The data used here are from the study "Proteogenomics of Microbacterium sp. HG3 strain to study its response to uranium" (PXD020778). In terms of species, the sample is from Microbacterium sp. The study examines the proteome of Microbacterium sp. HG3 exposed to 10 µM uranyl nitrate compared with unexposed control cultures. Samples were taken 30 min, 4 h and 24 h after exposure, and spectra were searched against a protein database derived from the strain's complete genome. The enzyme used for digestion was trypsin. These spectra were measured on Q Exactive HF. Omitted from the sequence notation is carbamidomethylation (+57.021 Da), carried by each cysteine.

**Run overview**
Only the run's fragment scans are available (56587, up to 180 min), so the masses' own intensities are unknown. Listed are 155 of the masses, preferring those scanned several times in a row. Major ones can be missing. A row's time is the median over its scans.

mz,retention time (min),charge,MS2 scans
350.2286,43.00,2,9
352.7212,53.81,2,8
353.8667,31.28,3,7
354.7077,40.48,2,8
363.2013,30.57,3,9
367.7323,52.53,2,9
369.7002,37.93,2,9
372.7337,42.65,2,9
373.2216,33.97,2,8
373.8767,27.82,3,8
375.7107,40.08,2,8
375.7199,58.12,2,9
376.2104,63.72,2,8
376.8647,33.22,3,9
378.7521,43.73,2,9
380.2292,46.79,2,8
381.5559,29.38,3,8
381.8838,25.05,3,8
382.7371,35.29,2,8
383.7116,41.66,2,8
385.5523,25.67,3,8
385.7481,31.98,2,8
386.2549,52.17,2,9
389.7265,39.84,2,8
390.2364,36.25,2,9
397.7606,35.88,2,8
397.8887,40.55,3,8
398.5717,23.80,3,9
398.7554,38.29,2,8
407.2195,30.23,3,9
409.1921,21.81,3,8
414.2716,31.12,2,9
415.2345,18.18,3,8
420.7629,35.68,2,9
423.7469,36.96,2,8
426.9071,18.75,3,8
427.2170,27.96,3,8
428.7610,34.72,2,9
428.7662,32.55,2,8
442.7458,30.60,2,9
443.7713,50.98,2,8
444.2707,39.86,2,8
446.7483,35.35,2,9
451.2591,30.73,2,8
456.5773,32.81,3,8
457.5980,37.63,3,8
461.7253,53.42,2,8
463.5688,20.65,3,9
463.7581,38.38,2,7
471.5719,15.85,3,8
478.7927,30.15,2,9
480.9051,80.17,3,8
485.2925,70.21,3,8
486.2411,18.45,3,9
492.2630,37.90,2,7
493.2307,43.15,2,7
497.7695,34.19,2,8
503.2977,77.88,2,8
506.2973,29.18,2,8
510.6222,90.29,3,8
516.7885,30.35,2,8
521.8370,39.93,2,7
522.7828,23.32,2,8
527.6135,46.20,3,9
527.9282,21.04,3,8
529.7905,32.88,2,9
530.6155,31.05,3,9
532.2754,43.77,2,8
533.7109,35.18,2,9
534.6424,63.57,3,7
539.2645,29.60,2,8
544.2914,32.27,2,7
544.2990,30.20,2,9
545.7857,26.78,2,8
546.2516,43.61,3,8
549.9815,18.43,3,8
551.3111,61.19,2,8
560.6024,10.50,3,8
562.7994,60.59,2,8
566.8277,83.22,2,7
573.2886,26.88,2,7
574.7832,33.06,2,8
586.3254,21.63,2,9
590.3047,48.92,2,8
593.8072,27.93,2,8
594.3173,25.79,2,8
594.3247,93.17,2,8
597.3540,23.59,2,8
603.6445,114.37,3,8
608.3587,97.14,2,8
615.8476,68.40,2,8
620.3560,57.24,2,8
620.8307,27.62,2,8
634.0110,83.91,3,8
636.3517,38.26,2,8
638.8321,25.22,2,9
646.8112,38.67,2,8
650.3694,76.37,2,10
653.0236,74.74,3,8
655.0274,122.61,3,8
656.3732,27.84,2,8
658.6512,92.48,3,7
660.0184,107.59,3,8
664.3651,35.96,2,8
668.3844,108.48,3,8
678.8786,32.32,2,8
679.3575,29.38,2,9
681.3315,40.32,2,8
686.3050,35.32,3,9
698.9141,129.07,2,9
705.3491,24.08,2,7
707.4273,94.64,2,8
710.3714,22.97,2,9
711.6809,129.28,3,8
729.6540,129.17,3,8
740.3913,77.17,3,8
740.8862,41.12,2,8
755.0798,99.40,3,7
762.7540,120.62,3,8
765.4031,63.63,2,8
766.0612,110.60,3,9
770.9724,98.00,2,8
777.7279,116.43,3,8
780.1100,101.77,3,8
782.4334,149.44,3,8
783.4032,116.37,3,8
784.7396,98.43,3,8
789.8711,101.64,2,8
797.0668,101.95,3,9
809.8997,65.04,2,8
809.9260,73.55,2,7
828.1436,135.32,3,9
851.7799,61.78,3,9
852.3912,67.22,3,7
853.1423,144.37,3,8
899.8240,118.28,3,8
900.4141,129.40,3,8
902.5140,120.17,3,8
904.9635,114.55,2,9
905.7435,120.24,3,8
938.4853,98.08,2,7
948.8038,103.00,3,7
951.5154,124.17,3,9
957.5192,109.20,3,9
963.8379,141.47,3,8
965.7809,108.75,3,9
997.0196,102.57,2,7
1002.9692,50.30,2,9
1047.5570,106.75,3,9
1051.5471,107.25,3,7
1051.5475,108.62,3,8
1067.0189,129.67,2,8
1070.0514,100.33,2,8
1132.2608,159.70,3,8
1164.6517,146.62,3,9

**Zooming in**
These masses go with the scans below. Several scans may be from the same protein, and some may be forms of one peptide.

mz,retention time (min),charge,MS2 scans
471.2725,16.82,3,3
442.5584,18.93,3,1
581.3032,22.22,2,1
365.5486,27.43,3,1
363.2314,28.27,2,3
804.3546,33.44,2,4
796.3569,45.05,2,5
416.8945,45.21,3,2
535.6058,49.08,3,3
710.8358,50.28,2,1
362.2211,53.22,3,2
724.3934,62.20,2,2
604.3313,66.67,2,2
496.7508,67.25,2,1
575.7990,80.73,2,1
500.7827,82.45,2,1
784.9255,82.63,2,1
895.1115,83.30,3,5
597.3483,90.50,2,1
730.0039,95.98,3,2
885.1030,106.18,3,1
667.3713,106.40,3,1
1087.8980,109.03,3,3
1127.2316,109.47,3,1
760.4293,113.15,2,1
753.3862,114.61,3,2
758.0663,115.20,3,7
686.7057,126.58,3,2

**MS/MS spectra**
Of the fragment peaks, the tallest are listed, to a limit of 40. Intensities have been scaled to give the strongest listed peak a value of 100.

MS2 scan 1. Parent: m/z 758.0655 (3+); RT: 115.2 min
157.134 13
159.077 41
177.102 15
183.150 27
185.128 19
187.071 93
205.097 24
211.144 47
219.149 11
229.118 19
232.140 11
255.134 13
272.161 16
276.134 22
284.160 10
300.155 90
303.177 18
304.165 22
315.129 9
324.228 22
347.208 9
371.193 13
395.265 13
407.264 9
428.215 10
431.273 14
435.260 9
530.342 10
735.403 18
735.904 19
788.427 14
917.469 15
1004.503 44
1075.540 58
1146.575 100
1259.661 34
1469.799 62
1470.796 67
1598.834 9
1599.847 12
Sequences that fit:
1. DALAGFVEPLIAASEEEVKAGR	secure, 99%
Protein: Fructose-bisphosphate aldolase (fba, A0A4Y4B516, Microbacterium maritypicum)
Marked peaks:
157.134  internal AL-CO
159.077  a2
177.102  internal GF-CO
183.150  internal PL-CO
185.128  internal AL
187.071  b2
205.097  internal GF
211.144  internal PL
229.118  internal VE
232.140  y2
272.161  a3
276.134  internal AGF
300.155  b3
303.177  y3
304.165  internal GFV
324.228  internal PLI
371.193  b4
395.265  internal PLIA
428.215  b5
431.273  y4
530.342  y5
735.403  y14^2+
735.904  y14^2+ 13C
788.427  y7
917.469  y8
1004.503  y9
1075.540  y10
1146.575  y11
1259.661  y12
1469.799  y14
1470.796  y14 13C
1598.834  y15
1599.847  y15 13C

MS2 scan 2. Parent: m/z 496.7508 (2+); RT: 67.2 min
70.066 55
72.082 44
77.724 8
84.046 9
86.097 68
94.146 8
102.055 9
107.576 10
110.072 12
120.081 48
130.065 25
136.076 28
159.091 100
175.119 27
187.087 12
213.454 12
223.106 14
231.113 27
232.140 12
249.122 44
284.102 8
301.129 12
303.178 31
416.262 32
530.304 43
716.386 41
Sequences that fit:
1. EFWNLAGR	secure, 99%
Marked peaks:
84.046  E-H2O immonium
86.097  L/I immonium
102.055  a1
120.081  F immonium
159.091  W immonium
175.119  y1
232.140  y2
249.122  a2
301.129  internal WN
303.178  y3
416.262  y4
530.304  y5
716.386  y6

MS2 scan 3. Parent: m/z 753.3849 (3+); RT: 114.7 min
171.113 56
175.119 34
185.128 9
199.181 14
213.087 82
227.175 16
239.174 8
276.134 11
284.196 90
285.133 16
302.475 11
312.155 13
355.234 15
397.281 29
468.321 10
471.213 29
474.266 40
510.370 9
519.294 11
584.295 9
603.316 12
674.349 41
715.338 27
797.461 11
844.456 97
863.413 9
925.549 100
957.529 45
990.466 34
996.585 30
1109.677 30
Sequences that fit:
1. FHWIMFQPDVIGLAEGIER	secure, 99%
Marked peaks:
171.113  internal IG
175.119  y1
185.128  internal LA
213.087  internal PD
276.134  internal FQ
284.196  internal IGL
285.133  b2
312.155  internal PDV
355.234  internal IGLA
471.213  b3
474.266  y4
584.295  b4
603.316  y5
674.349  y6
715.338  b5
844.456  y8
957.529  y9
990.466  b7

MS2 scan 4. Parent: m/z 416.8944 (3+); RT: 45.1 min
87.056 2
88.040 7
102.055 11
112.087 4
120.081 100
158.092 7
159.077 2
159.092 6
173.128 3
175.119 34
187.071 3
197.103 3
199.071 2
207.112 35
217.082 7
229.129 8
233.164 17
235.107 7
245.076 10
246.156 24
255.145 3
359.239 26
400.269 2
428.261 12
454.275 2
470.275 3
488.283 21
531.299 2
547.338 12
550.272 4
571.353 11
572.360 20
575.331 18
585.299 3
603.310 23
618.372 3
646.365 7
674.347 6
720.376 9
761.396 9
Sequences that fit:
1. GRLTFADELAR	secure, 99%
Marked peaks:
88.040  D immonium
102.055  E immonium
112.087  R-NH3 immonium
120.081  F immonium
158.092  y1-NH3
159.077  internal AD-CO
175.119  y1
187.071  internal AD
197.103  b2-NH3
217.082  internal DE-CO
229.129  y2-NH3
245.076  internal DE
246.156  y2
359.239  y3
400.269  a4
428.261  b4
470.275  y4-H2O
488.283  y4
547.338  a5
575.331  b5
585.299  y5-H2O
603.310  y5
618.372  a6
646.365  b6
674.347  y6
761.396  b7

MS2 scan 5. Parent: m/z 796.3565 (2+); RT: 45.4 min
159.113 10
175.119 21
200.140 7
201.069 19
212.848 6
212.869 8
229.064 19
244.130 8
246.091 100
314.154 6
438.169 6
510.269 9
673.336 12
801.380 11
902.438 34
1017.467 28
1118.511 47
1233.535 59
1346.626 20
Sequences that fit:
1. MNIDTDTQYAYTR	secure, 99%
Protein: Fructose-bisphosphate aldolase (fba, A0A4Y4B516, Microbacterium maritypicum)
Marked peaks:
175.119  y1
229.064  b2-NH3
246.091  b2
510.269  y4
673.336  y5
801.380  y6
902.438  y7
1017.467  y8
1118.511  y9
1233.535  y10
1346.626  y11

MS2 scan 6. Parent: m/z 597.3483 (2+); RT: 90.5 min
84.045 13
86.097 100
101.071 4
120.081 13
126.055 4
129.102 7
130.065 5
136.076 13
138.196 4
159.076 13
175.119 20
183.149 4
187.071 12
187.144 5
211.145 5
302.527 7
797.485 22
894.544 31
Sequences that fit:
1. DALPPLLEAVR	probable, 90%
Protein: 3-deoxy-7-phosphoheptulonate synthase class II (NMQ05_07105, A0ACD4B9R7, Microbacterium maritypicum)
Marked peaks:
84.045  E-H2O immonium
86.097  L/I immonium
159.076  a2
175.119  y1
183.149  internal LP-CO
187.071  b2
211.145  internal LP
797.485  y7
894.544  y8

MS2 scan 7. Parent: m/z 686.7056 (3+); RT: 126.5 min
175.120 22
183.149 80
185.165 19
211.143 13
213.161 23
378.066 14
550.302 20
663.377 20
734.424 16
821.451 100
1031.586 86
Sequences that fit:
1. IVNNLDWTAPLSAIDFLR	probable, 90%
Protein: Tyrosine--tRNA ligase (tyrS, A0AAD3ZYT3, Microbacterium maritypicum)
Marked peaks:
175.120  y1
183.149  internal PL-CO
185.165  a2
211.143  internal PL
213.161  b2
550.302  y4
663.377  y5
734.424  y6
821.451  y7
1031.586  y9

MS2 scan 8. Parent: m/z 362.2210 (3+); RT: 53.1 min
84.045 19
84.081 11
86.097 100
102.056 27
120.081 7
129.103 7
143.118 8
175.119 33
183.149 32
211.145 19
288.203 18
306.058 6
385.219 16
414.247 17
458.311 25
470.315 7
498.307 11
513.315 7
Sequences that fit:
1. LRDLEGLLR	secure, 99%
Marked peaks:
84.045  E-H2O immonium
86.097  L/I immonium
102.056  E immonium
175.119  y1
288.203  y2
385.219  b3
458.311  y4
498.307  b4

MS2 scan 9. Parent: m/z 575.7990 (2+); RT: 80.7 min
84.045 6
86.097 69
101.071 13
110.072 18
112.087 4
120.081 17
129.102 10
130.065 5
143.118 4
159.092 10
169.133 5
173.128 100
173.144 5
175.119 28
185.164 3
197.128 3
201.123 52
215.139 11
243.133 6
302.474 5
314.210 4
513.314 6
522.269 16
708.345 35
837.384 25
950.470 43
Sequences that fit:
1. TVLEWAFER	secure, 99%
Protein: Quinolinate synthase (nadA, A0A4Y4BAL4, Microbacterium maritypicum)
Marked peaks:
84.045  E-H2O immonium
86.097  L/I immonium
112.087  R-NH3 immonium
120.081  F immonium
159.092  W immonium
173.128  a2
175.119  y1
201.123  b2
215.139  internal LE-CO
243.133  internal LE
314.210  b3
522.269  y4
708.345  y5
837.384  y6
950.470  y7

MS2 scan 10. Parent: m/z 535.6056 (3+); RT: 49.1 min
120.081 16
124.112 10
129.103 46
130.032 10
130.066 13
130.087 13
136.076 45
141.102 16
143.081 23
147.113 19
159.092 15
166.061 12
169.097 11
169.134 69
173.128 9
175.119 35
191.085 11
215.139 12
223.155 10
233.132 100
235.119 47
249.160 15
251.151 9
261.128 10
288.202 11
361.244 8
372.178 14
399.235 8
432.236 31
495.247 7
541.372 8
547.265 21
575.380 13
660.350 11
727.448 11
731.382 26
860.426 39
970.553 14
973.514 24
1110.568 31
Sequences that fit:
1. M[Oxidation]LPHHIEALDAWR	secure, 99%
Protein: 3-deoxy-7-phosphoheptulonate synthase class II (NMQ05_07105, A0ACD4B9R7, Microbacterium maritypicum)
Marked peaks:
159.092  W immonium
175.119  y1
223.155  internal HI-CO
233.132  a2
235.119  internal PH
251.151  internal HI
261.128  b2
372.178  internal PHH
432.236  y3
495.247  b4
547.265  y4
660.350  y5
731.382  y6
860.426  y7
973.514  y8
1110.568  y9

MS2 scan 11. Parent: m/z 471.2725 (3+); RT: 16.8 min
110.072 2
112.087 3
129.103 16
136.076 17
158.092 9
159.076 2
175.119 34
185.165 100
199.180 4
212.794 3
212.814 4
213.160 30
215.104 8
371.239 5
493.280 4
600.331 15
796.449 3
Sequences that fit:
1. VIVDATGTQRPVR	probable, 90%
Marked peaks:
112.087  R-NH3 immonium
158.092  y1-NH3
159.076  internal TG
175.119  y1
185.165  a2
213.160  b2
215.104  internal VD
371.239  y3
493.280  y9^2+
600.331  y11^2+
796.449  y7-NH3

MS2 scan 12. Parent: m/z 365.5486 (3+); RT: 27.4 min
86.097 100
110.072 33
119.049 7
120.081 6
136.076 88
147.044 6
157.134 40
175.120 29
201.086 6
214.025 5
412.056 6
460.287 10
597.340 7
Sequences that fit:
1. AIEALHTIAR	probable, 90%
Marked peaks:
86.097  L/I immonium
110.072  H immonium
157.134  a2
175.120  y1
201.086  internal EA
460.287  y4
597.340  y5

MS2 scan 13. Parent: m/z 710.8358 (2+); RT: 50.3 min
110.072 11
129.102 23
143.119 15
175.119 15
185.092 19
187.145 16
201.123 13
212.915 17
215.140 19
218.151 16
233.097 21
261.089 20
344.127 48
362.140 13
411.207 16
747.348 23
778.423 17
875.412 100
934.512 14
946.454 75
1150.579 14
Sequences that fit:
1. EMTLAGAGLDDEAK	probable, 90%
Marked peaks:
129.102  y1-H2O
187.145  internal TL-CO
201.123  y2-NH3
215.140  internal TL
218.151  y2
233.097  a2
261.089  b2
344.127  b3-H2O
362.140  b3
747.348  y7
875.412  y9
946.454  y10

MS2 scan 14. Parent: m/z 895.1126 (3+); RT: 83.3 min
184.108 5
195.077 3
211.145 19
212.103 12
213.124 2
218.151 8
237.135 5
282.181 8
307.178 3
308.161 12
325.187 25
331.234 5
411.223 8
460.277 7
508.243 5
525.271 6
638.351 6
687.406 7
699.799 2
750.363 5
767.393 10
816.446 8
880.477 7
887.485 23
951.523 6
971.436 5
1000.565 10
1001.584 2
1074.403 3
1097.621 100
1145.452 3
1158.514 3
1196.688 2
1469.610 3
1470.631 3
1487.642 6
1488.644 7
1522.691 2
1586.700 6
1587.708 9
Sequences that fit:
1. NPIFQSHM[Oxidation]WDGSAVPLAENIEIAK	secure, 99%
Protein: Fructose-bisphosphate aldolase (fba, A0A4Y4B516, Microbacterium maritypicum)
Marked peaks:
184.108  a2
195.077  b2-NH3
211.145  internal PI
212.103  b2
218.151  y2
282.181  internal PLA
307.178  b3-H2O
308.161  b3-NH3
325.187  b3
331.234  y3
411.223  internal PLAE
460.277  y4
525.271  internal PLAEN
638.351  internal PLAENI
687.406  y6
699.799  b12-H2O^2+
816.446  y7
887.485  y8
971.436  b8
1000.565  y9
1097.621  y10
1196.688  y11
1469.610  b13-H2O
1487.642  b13
1488.644  b13 13C
1586.700  b14
1587.708  b14 13C

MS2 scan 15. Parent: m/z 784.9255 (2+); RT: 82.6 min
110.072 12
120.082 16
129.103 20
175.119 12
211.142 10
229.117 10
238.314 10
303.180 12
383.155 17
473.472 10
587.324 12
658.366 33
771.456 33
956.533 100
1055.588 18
Sequences that fit:
1. EGVDLVGQLAGQVAGR	probable, 90%
Protein: Di-and tripeptidase (MLI01_11880, A0A4Y4B8S7, Microbacterium maritypicum)
Marked peaks:
175.119  y1
229.117  internal DL
303.180  y3
383.155  b4-H2O
587.324  y6
658.366  y7
771.456  y8
956.533  y10
1055.588  y11

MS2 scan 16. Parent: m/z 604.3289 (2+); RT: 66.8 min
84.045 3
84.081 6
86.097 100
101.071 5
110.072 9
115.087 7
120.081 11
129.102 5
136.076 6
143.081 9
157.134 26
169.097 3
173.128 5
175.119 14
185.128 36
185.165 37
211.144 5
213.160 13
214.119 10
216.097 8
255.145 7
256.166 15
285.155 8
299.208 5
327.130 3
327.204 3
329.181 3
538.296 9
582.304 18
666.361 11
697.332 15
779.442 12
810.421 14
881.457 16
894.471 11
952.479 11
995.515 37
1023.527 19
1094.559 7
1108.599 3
Sequences that fit:
1. IAAAAIDYFPR	secure, 99%
Protein: TM0106 family RecB-like putative nuclease (NMQ05_03585, A0ACD4B821, Microbacterium maritypicum)
Marked peaks:
86.097  L/I immonium
115.087  internal AA-CO
120.081  F immonium
136.076  Y immonium
143.081  internal AA
157.134  a2
175.119  y1
185.128  b2
214.119  internal AAA
255.145  y2-NH3
256.166  b3
285.155  internal AAAA
299.208  a4
327.204  b4
582.304  y4
697.332  y5
810.421  y6
881.457  y7
952.479  y8
1023.527  y9
1094.559  y10

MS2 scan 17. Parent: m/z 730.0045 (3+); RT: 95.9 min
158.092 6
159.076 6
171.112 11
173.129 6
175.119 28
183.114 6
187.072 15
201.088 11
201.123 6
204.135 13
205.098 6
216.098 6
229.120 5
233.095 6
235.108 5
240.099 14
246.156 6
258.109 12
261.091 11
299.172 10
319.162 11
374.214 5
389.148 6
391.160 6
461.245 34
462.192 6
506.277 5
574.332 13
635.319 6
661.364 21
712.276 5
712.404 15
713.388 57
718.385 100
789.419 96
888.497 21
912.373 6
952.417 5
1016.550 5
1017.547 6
Sequences that fit:
1. ADFGASYAEMEQVAGSLSQAR	secure, 99%
Protein: WXG100 family type VII secretion target (MLI01_16300, A0A4Y4B7P8, Microbacterium maritypicum)
Marked peaks:
158.092  y1-NH3
159.076  a2
171.112  internal VA
173.129  internal SL-CO
175.119  y1
183.114  internal SL-H2O
187.072  b2
201.088  internal AE
201.123  internal SL
205.098  internal FG
216.098  internal SQ
233.095  internal EM-CO
235.108  internal YA
240.099  internal EQ-H2O
246.156  y2
258.109  internal EQ
261.091  internal EM
299.172  internal QVA
374.214  y3
389.148  internal MEQ
391.160  b4
461.245  y4
574.332  y5
661.364  y6
718.385  y7
789.419  y8
888.497  y9
912.373  b9
1016.550  y10
1017.547  y10 13C

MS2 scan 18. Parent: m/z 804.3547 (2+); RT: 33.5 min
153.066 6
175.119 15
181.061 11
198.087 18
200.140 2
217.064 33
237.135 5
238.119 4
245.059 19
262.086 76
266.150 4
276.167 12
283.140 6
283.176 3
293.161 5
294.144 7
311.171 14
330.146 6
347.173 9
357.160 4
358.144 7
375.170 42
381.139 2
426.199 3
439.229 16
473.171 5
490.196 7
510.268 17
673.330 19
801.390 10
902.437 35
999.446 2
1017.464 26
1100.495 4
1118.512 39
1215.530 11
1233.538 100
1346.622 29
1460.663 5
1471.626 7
Relative to scan 5, the neutral mass is about 16.00 Da heavier. The peaks in common include scan 5's y4, y5, y6, y7, y8, y9, y10 and y11. Shifted by that mass: scan 5's b2 to 262.086.
Sequences that fit:
1. M[Oxidation]NIDTDTQYAYTR	secure, 99%
Protein: Fructose-bisphosphate aldolase (fba, A0A4Y4B516, Microbacterium maritypicum)
Marked peaks:
175.119  y1
198.087  b2-CH4SO
245.059  b2-NH3
262.086  b2
276.167  y2
311.171  b3-CH4SO
347.173  a3
357.160  b3-H2O
358.144  b3-NH3
375.170  b3
426.199  b4-CH4SO
439.229  y3
473.171  b4-NH3
490.196  b4
510.268  y4
673.330  y5
801.390  y6
902.437  y7
999.446  y8-H2O
1017.464  y8
1100.495  y9-H2O
1118.512  y9
1215.530  y10-H2O
1233.538  y10
1346.622  y11
1460.663  y12

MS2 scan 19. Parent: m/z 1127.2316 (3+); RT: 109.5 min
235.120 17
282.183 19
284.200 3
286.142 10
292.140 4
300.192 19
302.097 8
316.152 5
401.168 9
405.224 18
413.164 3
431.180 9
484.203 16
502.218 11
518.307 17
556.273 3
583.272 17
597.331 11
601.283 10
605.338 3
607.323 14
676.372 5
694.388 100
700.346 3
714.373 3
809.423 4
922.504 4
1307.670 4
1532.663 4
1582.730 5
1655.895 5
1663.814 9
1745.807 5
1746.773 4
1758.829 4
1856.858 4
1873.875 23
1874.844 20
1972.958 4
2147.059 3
Sequences that fit:
1. VISLDDAVGAYETFDQGSANKYIIDPHGLISA	probable, 90%
Marked peaks:
282.183  b3-H2O
284.200  internal GLI
286.142  internal DAV
292.140  internal PHG
300.192  b3
302.097  internal DDA
316.152  internal SLD
401.168  internal DDAV
405.224  internal PHGL
431.180  internal SLDD
518.307  internal PHGLI
597.331  y6
605.338  internal PHGLIS
676.372  y7-H2O
694.388  y7
714.373  b7
809.423  y8
922.504  y9
1655.895  y16
2147.059  y20

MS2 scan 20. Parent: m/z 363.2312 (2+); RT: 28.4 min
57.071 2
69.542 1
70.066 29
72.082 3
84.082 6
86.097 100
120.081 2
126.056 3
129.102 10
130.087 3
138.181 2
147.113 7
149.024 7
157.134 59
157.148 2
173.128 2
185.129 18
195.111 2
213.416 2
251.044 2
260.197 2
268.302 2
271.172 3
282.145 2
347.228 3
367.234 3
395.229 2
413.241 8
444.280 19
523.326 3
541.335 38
Sequences that fit:
1. LAPPSLK	secure, 99%
Marked peaks:
70.066  P immonium
84.082  K-NH3 immonium
86.097  L/I immonium
129.102  y1-H2O
130.087  y1-NH3
147.113  y1
157.134  a2
185.129  b2
260.197  y2
271.172  y5^2+
282.145  internal PPS
347.228  y3
395.229  internal PPSL
444.280  y4
523.326  y5-H2O
541.335  y5

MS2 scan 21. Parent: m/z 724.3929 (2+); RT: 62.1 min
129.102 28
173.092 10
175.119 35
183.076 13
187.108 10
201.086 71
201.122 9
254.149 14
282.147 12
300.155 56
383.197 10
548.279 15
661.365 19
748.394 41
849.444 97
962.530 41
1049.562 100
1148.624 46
Sequences that fit:
1. EAVVSITSLAASSGR	secure, 99%
Protein: TM0106 family RecB-like putative nuclease (NMQ05_03585, A0ACD4B821, Microbacterium maritypicum)
Marked peaks:
173.092  a2
175.119  y1
183.076  b2-H2O
187.108  internal VS
201.086  b2
201.122  internal SI
282.147  b3-H2O
300.155  b3
548.279  y6
661.365  y7
748.394  y8
849.444  y9
962.530  y10
1049.562  y11
1148.624  y12

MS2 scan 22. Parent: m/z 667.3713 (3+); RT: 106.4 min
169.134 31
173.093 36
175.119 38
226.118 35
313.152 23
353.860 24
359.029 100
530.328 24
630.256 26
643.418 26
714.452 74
Sequences that fit:
1. ATASVPQM[Oxidation]QELIALLIER as its M+1 isotope	probable, 90%
Protein: Cysteine--tRNA ligase (cysS, A0AAJ5SI52, Microbacterium maritypicum)
Marked peaks:
173.093  b2
175.119  y1
226.118  b3-H2O
313.152  b4-H2O
530.328  y4
630.256  internal PQM[Oxidation]QE
643.418  y5
714.452  y6

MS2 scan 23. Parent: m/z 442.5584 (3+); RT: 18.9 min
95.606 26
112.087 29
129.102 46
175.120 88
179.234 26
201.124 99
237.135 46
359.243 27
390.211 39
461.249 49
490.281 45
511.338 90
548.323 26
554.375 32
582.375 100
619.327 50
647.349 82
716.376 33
Sequences that fit:
1. VHAGSASPEMLAR	secure, 99%
Marked peaks:
112.087  R-NH3 immonium
175.120  y1
237.135  b2
359.243  y3
490.281  y4
619.327  y5
716.376  y6
Probable second peptide in the scan: RLVAAAPSVASQR, charge 3, m/z 442.59; its peaks: y3 390.211, y4 461.249, b5 511.338, b6 582.375, y6 647.349

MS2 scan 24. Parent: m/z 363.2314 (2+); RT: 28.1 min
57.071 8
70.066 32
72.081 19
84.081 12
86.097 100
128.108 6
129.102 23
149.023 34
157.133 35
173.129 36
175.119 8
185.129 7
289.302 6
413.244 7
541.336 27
Sequences that fit:
1. LAPPSLK	uncertain, 60%
Marked peaks:
70.066  P immonium
84.081  K-NH3 immonium
86.097  L/I immonium
129.102  y1-H2O
157.133  a2
185.129  b2
541.336  y5

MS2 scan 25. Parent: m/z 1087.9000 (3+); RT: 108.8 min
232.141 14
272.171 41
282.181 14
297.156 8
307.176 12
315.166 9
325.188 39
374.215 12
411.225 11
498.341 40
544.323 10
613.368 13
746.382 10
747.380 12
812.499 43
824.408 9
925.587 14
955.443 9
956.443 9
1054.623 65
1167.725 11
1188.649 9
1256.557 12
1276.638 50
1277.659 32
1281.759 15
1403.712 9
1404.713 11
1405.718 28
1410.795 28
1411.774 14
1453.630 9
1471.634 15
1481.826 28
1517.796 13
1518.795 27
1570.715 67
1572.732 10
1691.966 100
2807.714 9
Sequences that fit:
1. NPIFQSHMWDGSAVPLAENIEIAKDLLPR	secure, 99%
Protein: Fructose-bisphosphate aldolase (fba, A0A4Y4B516, Microbacterium maritypicum)
Marked peaks:
272.171  y2
282.181  internal PLA
307.176  b3-H2O
325.188  b3
411.225  internal PLAE
498.341  y4
613.368  y5
812.499  y7
824.408  b7
925.587  y8
955.443  b8
956.443  b8 13C
1054.623  y9
1167.725  y10
1256.557  b10
1281.759  y11
1410.795  y12
1453.630  b13-H2O
1471.634  b13
1481.826  y13
1570.715  b14
1691.966  y15
Probable second peptide in the scan: NTVNDLLQSSEIISDAVAAGR, charge 2, m/z 1087.06; its peaks: y2 232.141, b3 315.166, y4 374.215, y6 544.323, y8 746.382, y14 1403.712

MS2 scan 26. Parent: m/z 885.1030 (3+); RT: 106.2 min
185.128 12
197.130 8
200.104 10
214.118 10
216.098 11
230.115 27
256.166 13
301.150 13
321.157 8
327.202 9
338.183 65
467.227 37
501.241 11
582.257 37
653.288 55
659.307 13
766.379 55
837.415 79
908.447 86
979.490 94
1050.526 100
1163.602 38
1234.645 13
Sequences that fit:
1. TAGAFANAQTAESAGAAIAAAALADEYR	probable, 90%
Marked peaks:
185.128  internal AI
200.104  internal AQ
214.118  internal AAA
216.098  internal SAG
230.115  b3
256.166  internal AAI
301.150  b4
321.157  y2-NH3
327.202  internal AAIA
338.183  y2
467.227  y3
501.241  b6-H2O
582.257  y4
653.288  y5
766.379  y6
837.415  y7
908.447  y8
979.490  y9
1050.526  y10
1163.602  y11
1234.645  y12

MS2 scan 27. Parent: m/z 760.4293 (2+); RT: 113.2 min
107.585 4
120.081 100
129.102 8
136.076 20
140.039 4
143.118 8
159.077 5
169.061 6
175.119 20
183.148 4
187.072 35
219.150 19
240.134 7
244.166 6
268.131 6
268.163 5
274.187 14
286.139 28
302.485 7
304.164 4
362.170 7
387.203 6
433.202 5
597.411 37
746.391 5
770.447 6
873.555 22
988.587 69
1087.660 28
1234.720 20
Sequences that fit:
1. EGVFVDLYPLVLR	secure, 99%
Protein: TM0106 family RecB-like putative nuclease (NMQ05_03585, A0ACD4B821, Microbacterium maritypicum)
Marked peaks:
120.081  F immonium
136.076  Y immonium
159.077  a2
169.061  b2-H2O
175.119  y1
187.072  b2
268.131  b3-H2O
286.139  b3
304.164  internal GVF
362.170  internal FVD
597.411  y5
873.555  y7
988.587  y8
1087.660  y9
1234.720  y10

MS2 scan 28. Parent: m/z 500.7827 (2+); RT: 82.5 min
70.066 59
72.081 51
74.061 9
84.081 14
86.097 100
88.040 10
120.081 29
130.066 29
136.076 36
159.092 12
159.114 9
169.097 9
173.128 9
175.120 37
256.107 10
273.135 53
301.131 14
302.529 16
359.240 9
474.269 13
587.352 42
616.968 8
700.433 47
Sequences that fit:
1. NWLIDIAR	secure, 99%
Protein: TM0106 family RecB-like putative nuclease (NMQ05_03585, A0ACD4B821, Microbacterium maritypicum)
Marked peaks:
86.097  L/I immonium
88.040  D immonium
159.092  W immonium
175.120  y1
273.135  a2
301.131  b2
359.240  y3
474.269  y4
587.352  y5
700.433  y6

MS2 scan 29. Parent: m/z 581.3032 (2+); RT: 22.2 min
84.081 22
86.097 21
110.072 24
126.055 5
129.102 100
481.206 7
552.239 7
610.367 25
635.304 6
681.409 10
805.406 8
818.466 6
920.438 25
Sequences that fit:
1. [Acetyl]-TEAHAPAGPIR	probable, 90%
Marked peaks:
86.097  L/I immonium
110.072  H immonium
481.206  b4
552.239  b5
610.367  y6
681.409  y7
818.466  y8

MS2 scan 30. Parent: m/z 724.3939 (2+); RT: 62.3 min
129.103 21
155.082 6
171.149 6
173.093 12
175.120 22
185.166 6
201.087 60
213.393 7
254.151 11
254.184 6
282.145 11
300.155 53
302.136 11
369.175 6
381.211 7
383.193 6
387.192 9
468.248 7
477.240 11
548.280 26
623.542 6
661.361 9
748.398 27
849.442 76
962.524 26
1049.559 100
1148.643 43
The same precursor as scan 21 and at about the same time. Shared peaks include scan 21's y1, y6, y7, y8, y9, y10, y11 and y12.
Sequences that fit:
1. EAVVSITSLAASSGR	secure, 99%
Protein: TM0106 family RecB-like putative nuclease (NMQ05_03585, A0ACD4B821, Microbacterium maritypicum)
Marked peaks:
173.093  a2
175.120  y1
201.087  b2
282.145  b3-H2O
300.155  b3
381.211  b4-H2O
468.248  b5-H2O
477.240  y5
548.280  y6
661.361  y7
748.398  y8
849.442  y9
962.524  y10
1049.559  y11
1148.643  y12

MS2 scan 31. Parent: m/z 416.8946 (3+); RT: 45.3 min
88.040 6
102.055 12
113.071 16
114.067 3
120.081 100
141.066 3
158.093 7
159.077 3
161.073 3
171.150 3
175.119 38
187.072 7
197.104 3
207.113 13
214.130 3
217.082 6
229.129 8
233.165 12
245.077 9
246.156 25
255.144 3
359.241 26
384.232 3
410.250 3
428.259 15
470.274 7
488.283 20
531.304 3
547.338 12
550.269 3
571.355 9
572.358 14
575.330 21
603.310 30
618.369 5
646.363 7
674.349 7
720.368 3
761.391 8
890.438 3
The same precursor as scan 4 and at about the same time. Recurring here: that scan's b6, b7, y1, y2, y3, y4, y5 and y6.
Sequences that fit:
1. GRLTFADELAR	secure, 99%
Marked peaks:
88.040  D immonium
102.055  E immonium
120.081  F immonium
158.093  y1-NH3
159.077  internal AD-CO
175.119  y1
187.072  internal AD
197.104  b2-NH3
214.130  b2
217.082  internal DE-CO
229.129  y2-NH3
245.077  internal DE
246.156  y2
359.241  y3
410.250  b4-H2O
428.259  b4
470.274  y4-H2O
488.283  y4
547.338  a5
575.330  b5
603.310  y5
618.369  a6
646.363  b6
674.349  y6
761.391  b7
890.438  b8

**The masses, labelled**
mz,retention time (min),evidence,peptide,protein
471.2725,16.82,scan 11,VIVDATGTQRPVR,-
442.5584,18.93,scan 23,VHAGSASPEMLAR,-
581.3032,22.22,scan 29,[Acetyl]-TEAHAPAGPIR,-
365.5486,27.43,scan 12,AIEALHTIAR,-
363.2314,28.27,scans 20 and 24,LAPPSLK,-
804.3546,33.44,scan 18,M[Oxidation]NIDTDTQYAYTR,fba
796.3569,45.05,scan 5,MNIDTDTQYAYTR,fba
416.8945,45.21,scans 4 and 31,GRLTFADELAR,-
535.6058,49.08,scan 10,M[Oxidation]LPHHIEALDAWR,3-deoxy-7-phosphoheptulonate synthase class II (A0ACD4B9R7)
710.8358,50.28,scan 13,EMTLAGAGLDDEAK,-
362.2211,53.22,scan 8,LRDLEGLLR,-
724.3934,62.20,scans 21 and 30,EAVVSITSLAASSGR,TM0106 family RecB-like putative nuclease (A0ACD4B821)
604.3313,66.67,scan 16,IAAAAIDYFPR,TM0106 family RecB-like putative nuclease (A0ACD4B821)
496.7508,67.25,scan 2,EFWNLAGR,-
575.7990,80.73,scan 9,TVLEWAFER,nadA
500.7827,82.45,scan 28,NWLIDIAR,TM0106 family RecB-like putative nuclease (A0ACD4B821)
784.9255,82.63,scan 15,EGVDLVGQLAGQVAGR,Di-and tripeptidase (A0A4Y4B8S7)
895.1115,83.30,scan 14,NPIFQSHM[Oxidation]WDGSAVPLAENIEIAK,fba
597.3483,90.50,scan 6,DALPPLLEAVR,3-deoxy-7-phosphoheptulonate synthase class II (A0ACD4B9R7)
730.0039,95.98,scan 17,ADFGASYAEMEQVAGSLSQAR,WXG100 family type VII secretion target (A0A4Y4B7P8)
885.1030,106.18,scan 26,TAGAFANAQTAESAGAAIAAAALADEYR,-
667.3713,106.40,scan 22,ATASVPQM[Oxidation]QELIALLIER as its M+1 isotope,cysS
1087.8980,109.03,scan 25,NPIFQSHMWDGSAVPLAENIEIAKDLLPR,fba
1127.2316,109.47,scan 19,VISLDDAVGAYETFDQGSANKYIIDPHGLISA,-
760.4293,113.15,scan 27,EGVFVDLYPLVLR,TM0106 family RecB-like putative nuclease (A0ACD4B821)
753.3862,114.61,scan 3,FHWIMFQPDVIGLAEGIER,-
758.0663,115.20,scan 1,DALAGFVEPLIAASEEEVKAGR,fba
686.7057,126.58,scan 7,IVNNLDWTAPLSAIDFLR,tyrS

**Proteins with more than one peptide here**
- Scans 1, 5, 14, 18 and 25: 4 peptides of Fructose-bisphosphate aldolase (fba, A0A4Y4B516, Microbacterium maritypicum). These scans cover residues 100-150 and 272-284 of its 342 residues.
- Scans 6 and 10: 2 peptides of 3-deoxy-7-phosphoheptulonate synthase class II (NMQ05_07105, A0ACD4B9R7, Microbacterium maritypicum). These scans cover residues 1-13 and 328-338 of its 446 residues.
- Scans 16, 21, 27, 28 and 30: 4 peptides of TM0106 family RecB-like putative nuclease (NMQ05_03585, A0ACD4B821, Microbacterium maritypicum). These scans cover residues 427-439, 515-522, 567-577 and 1083-1097 of its 1156 residues.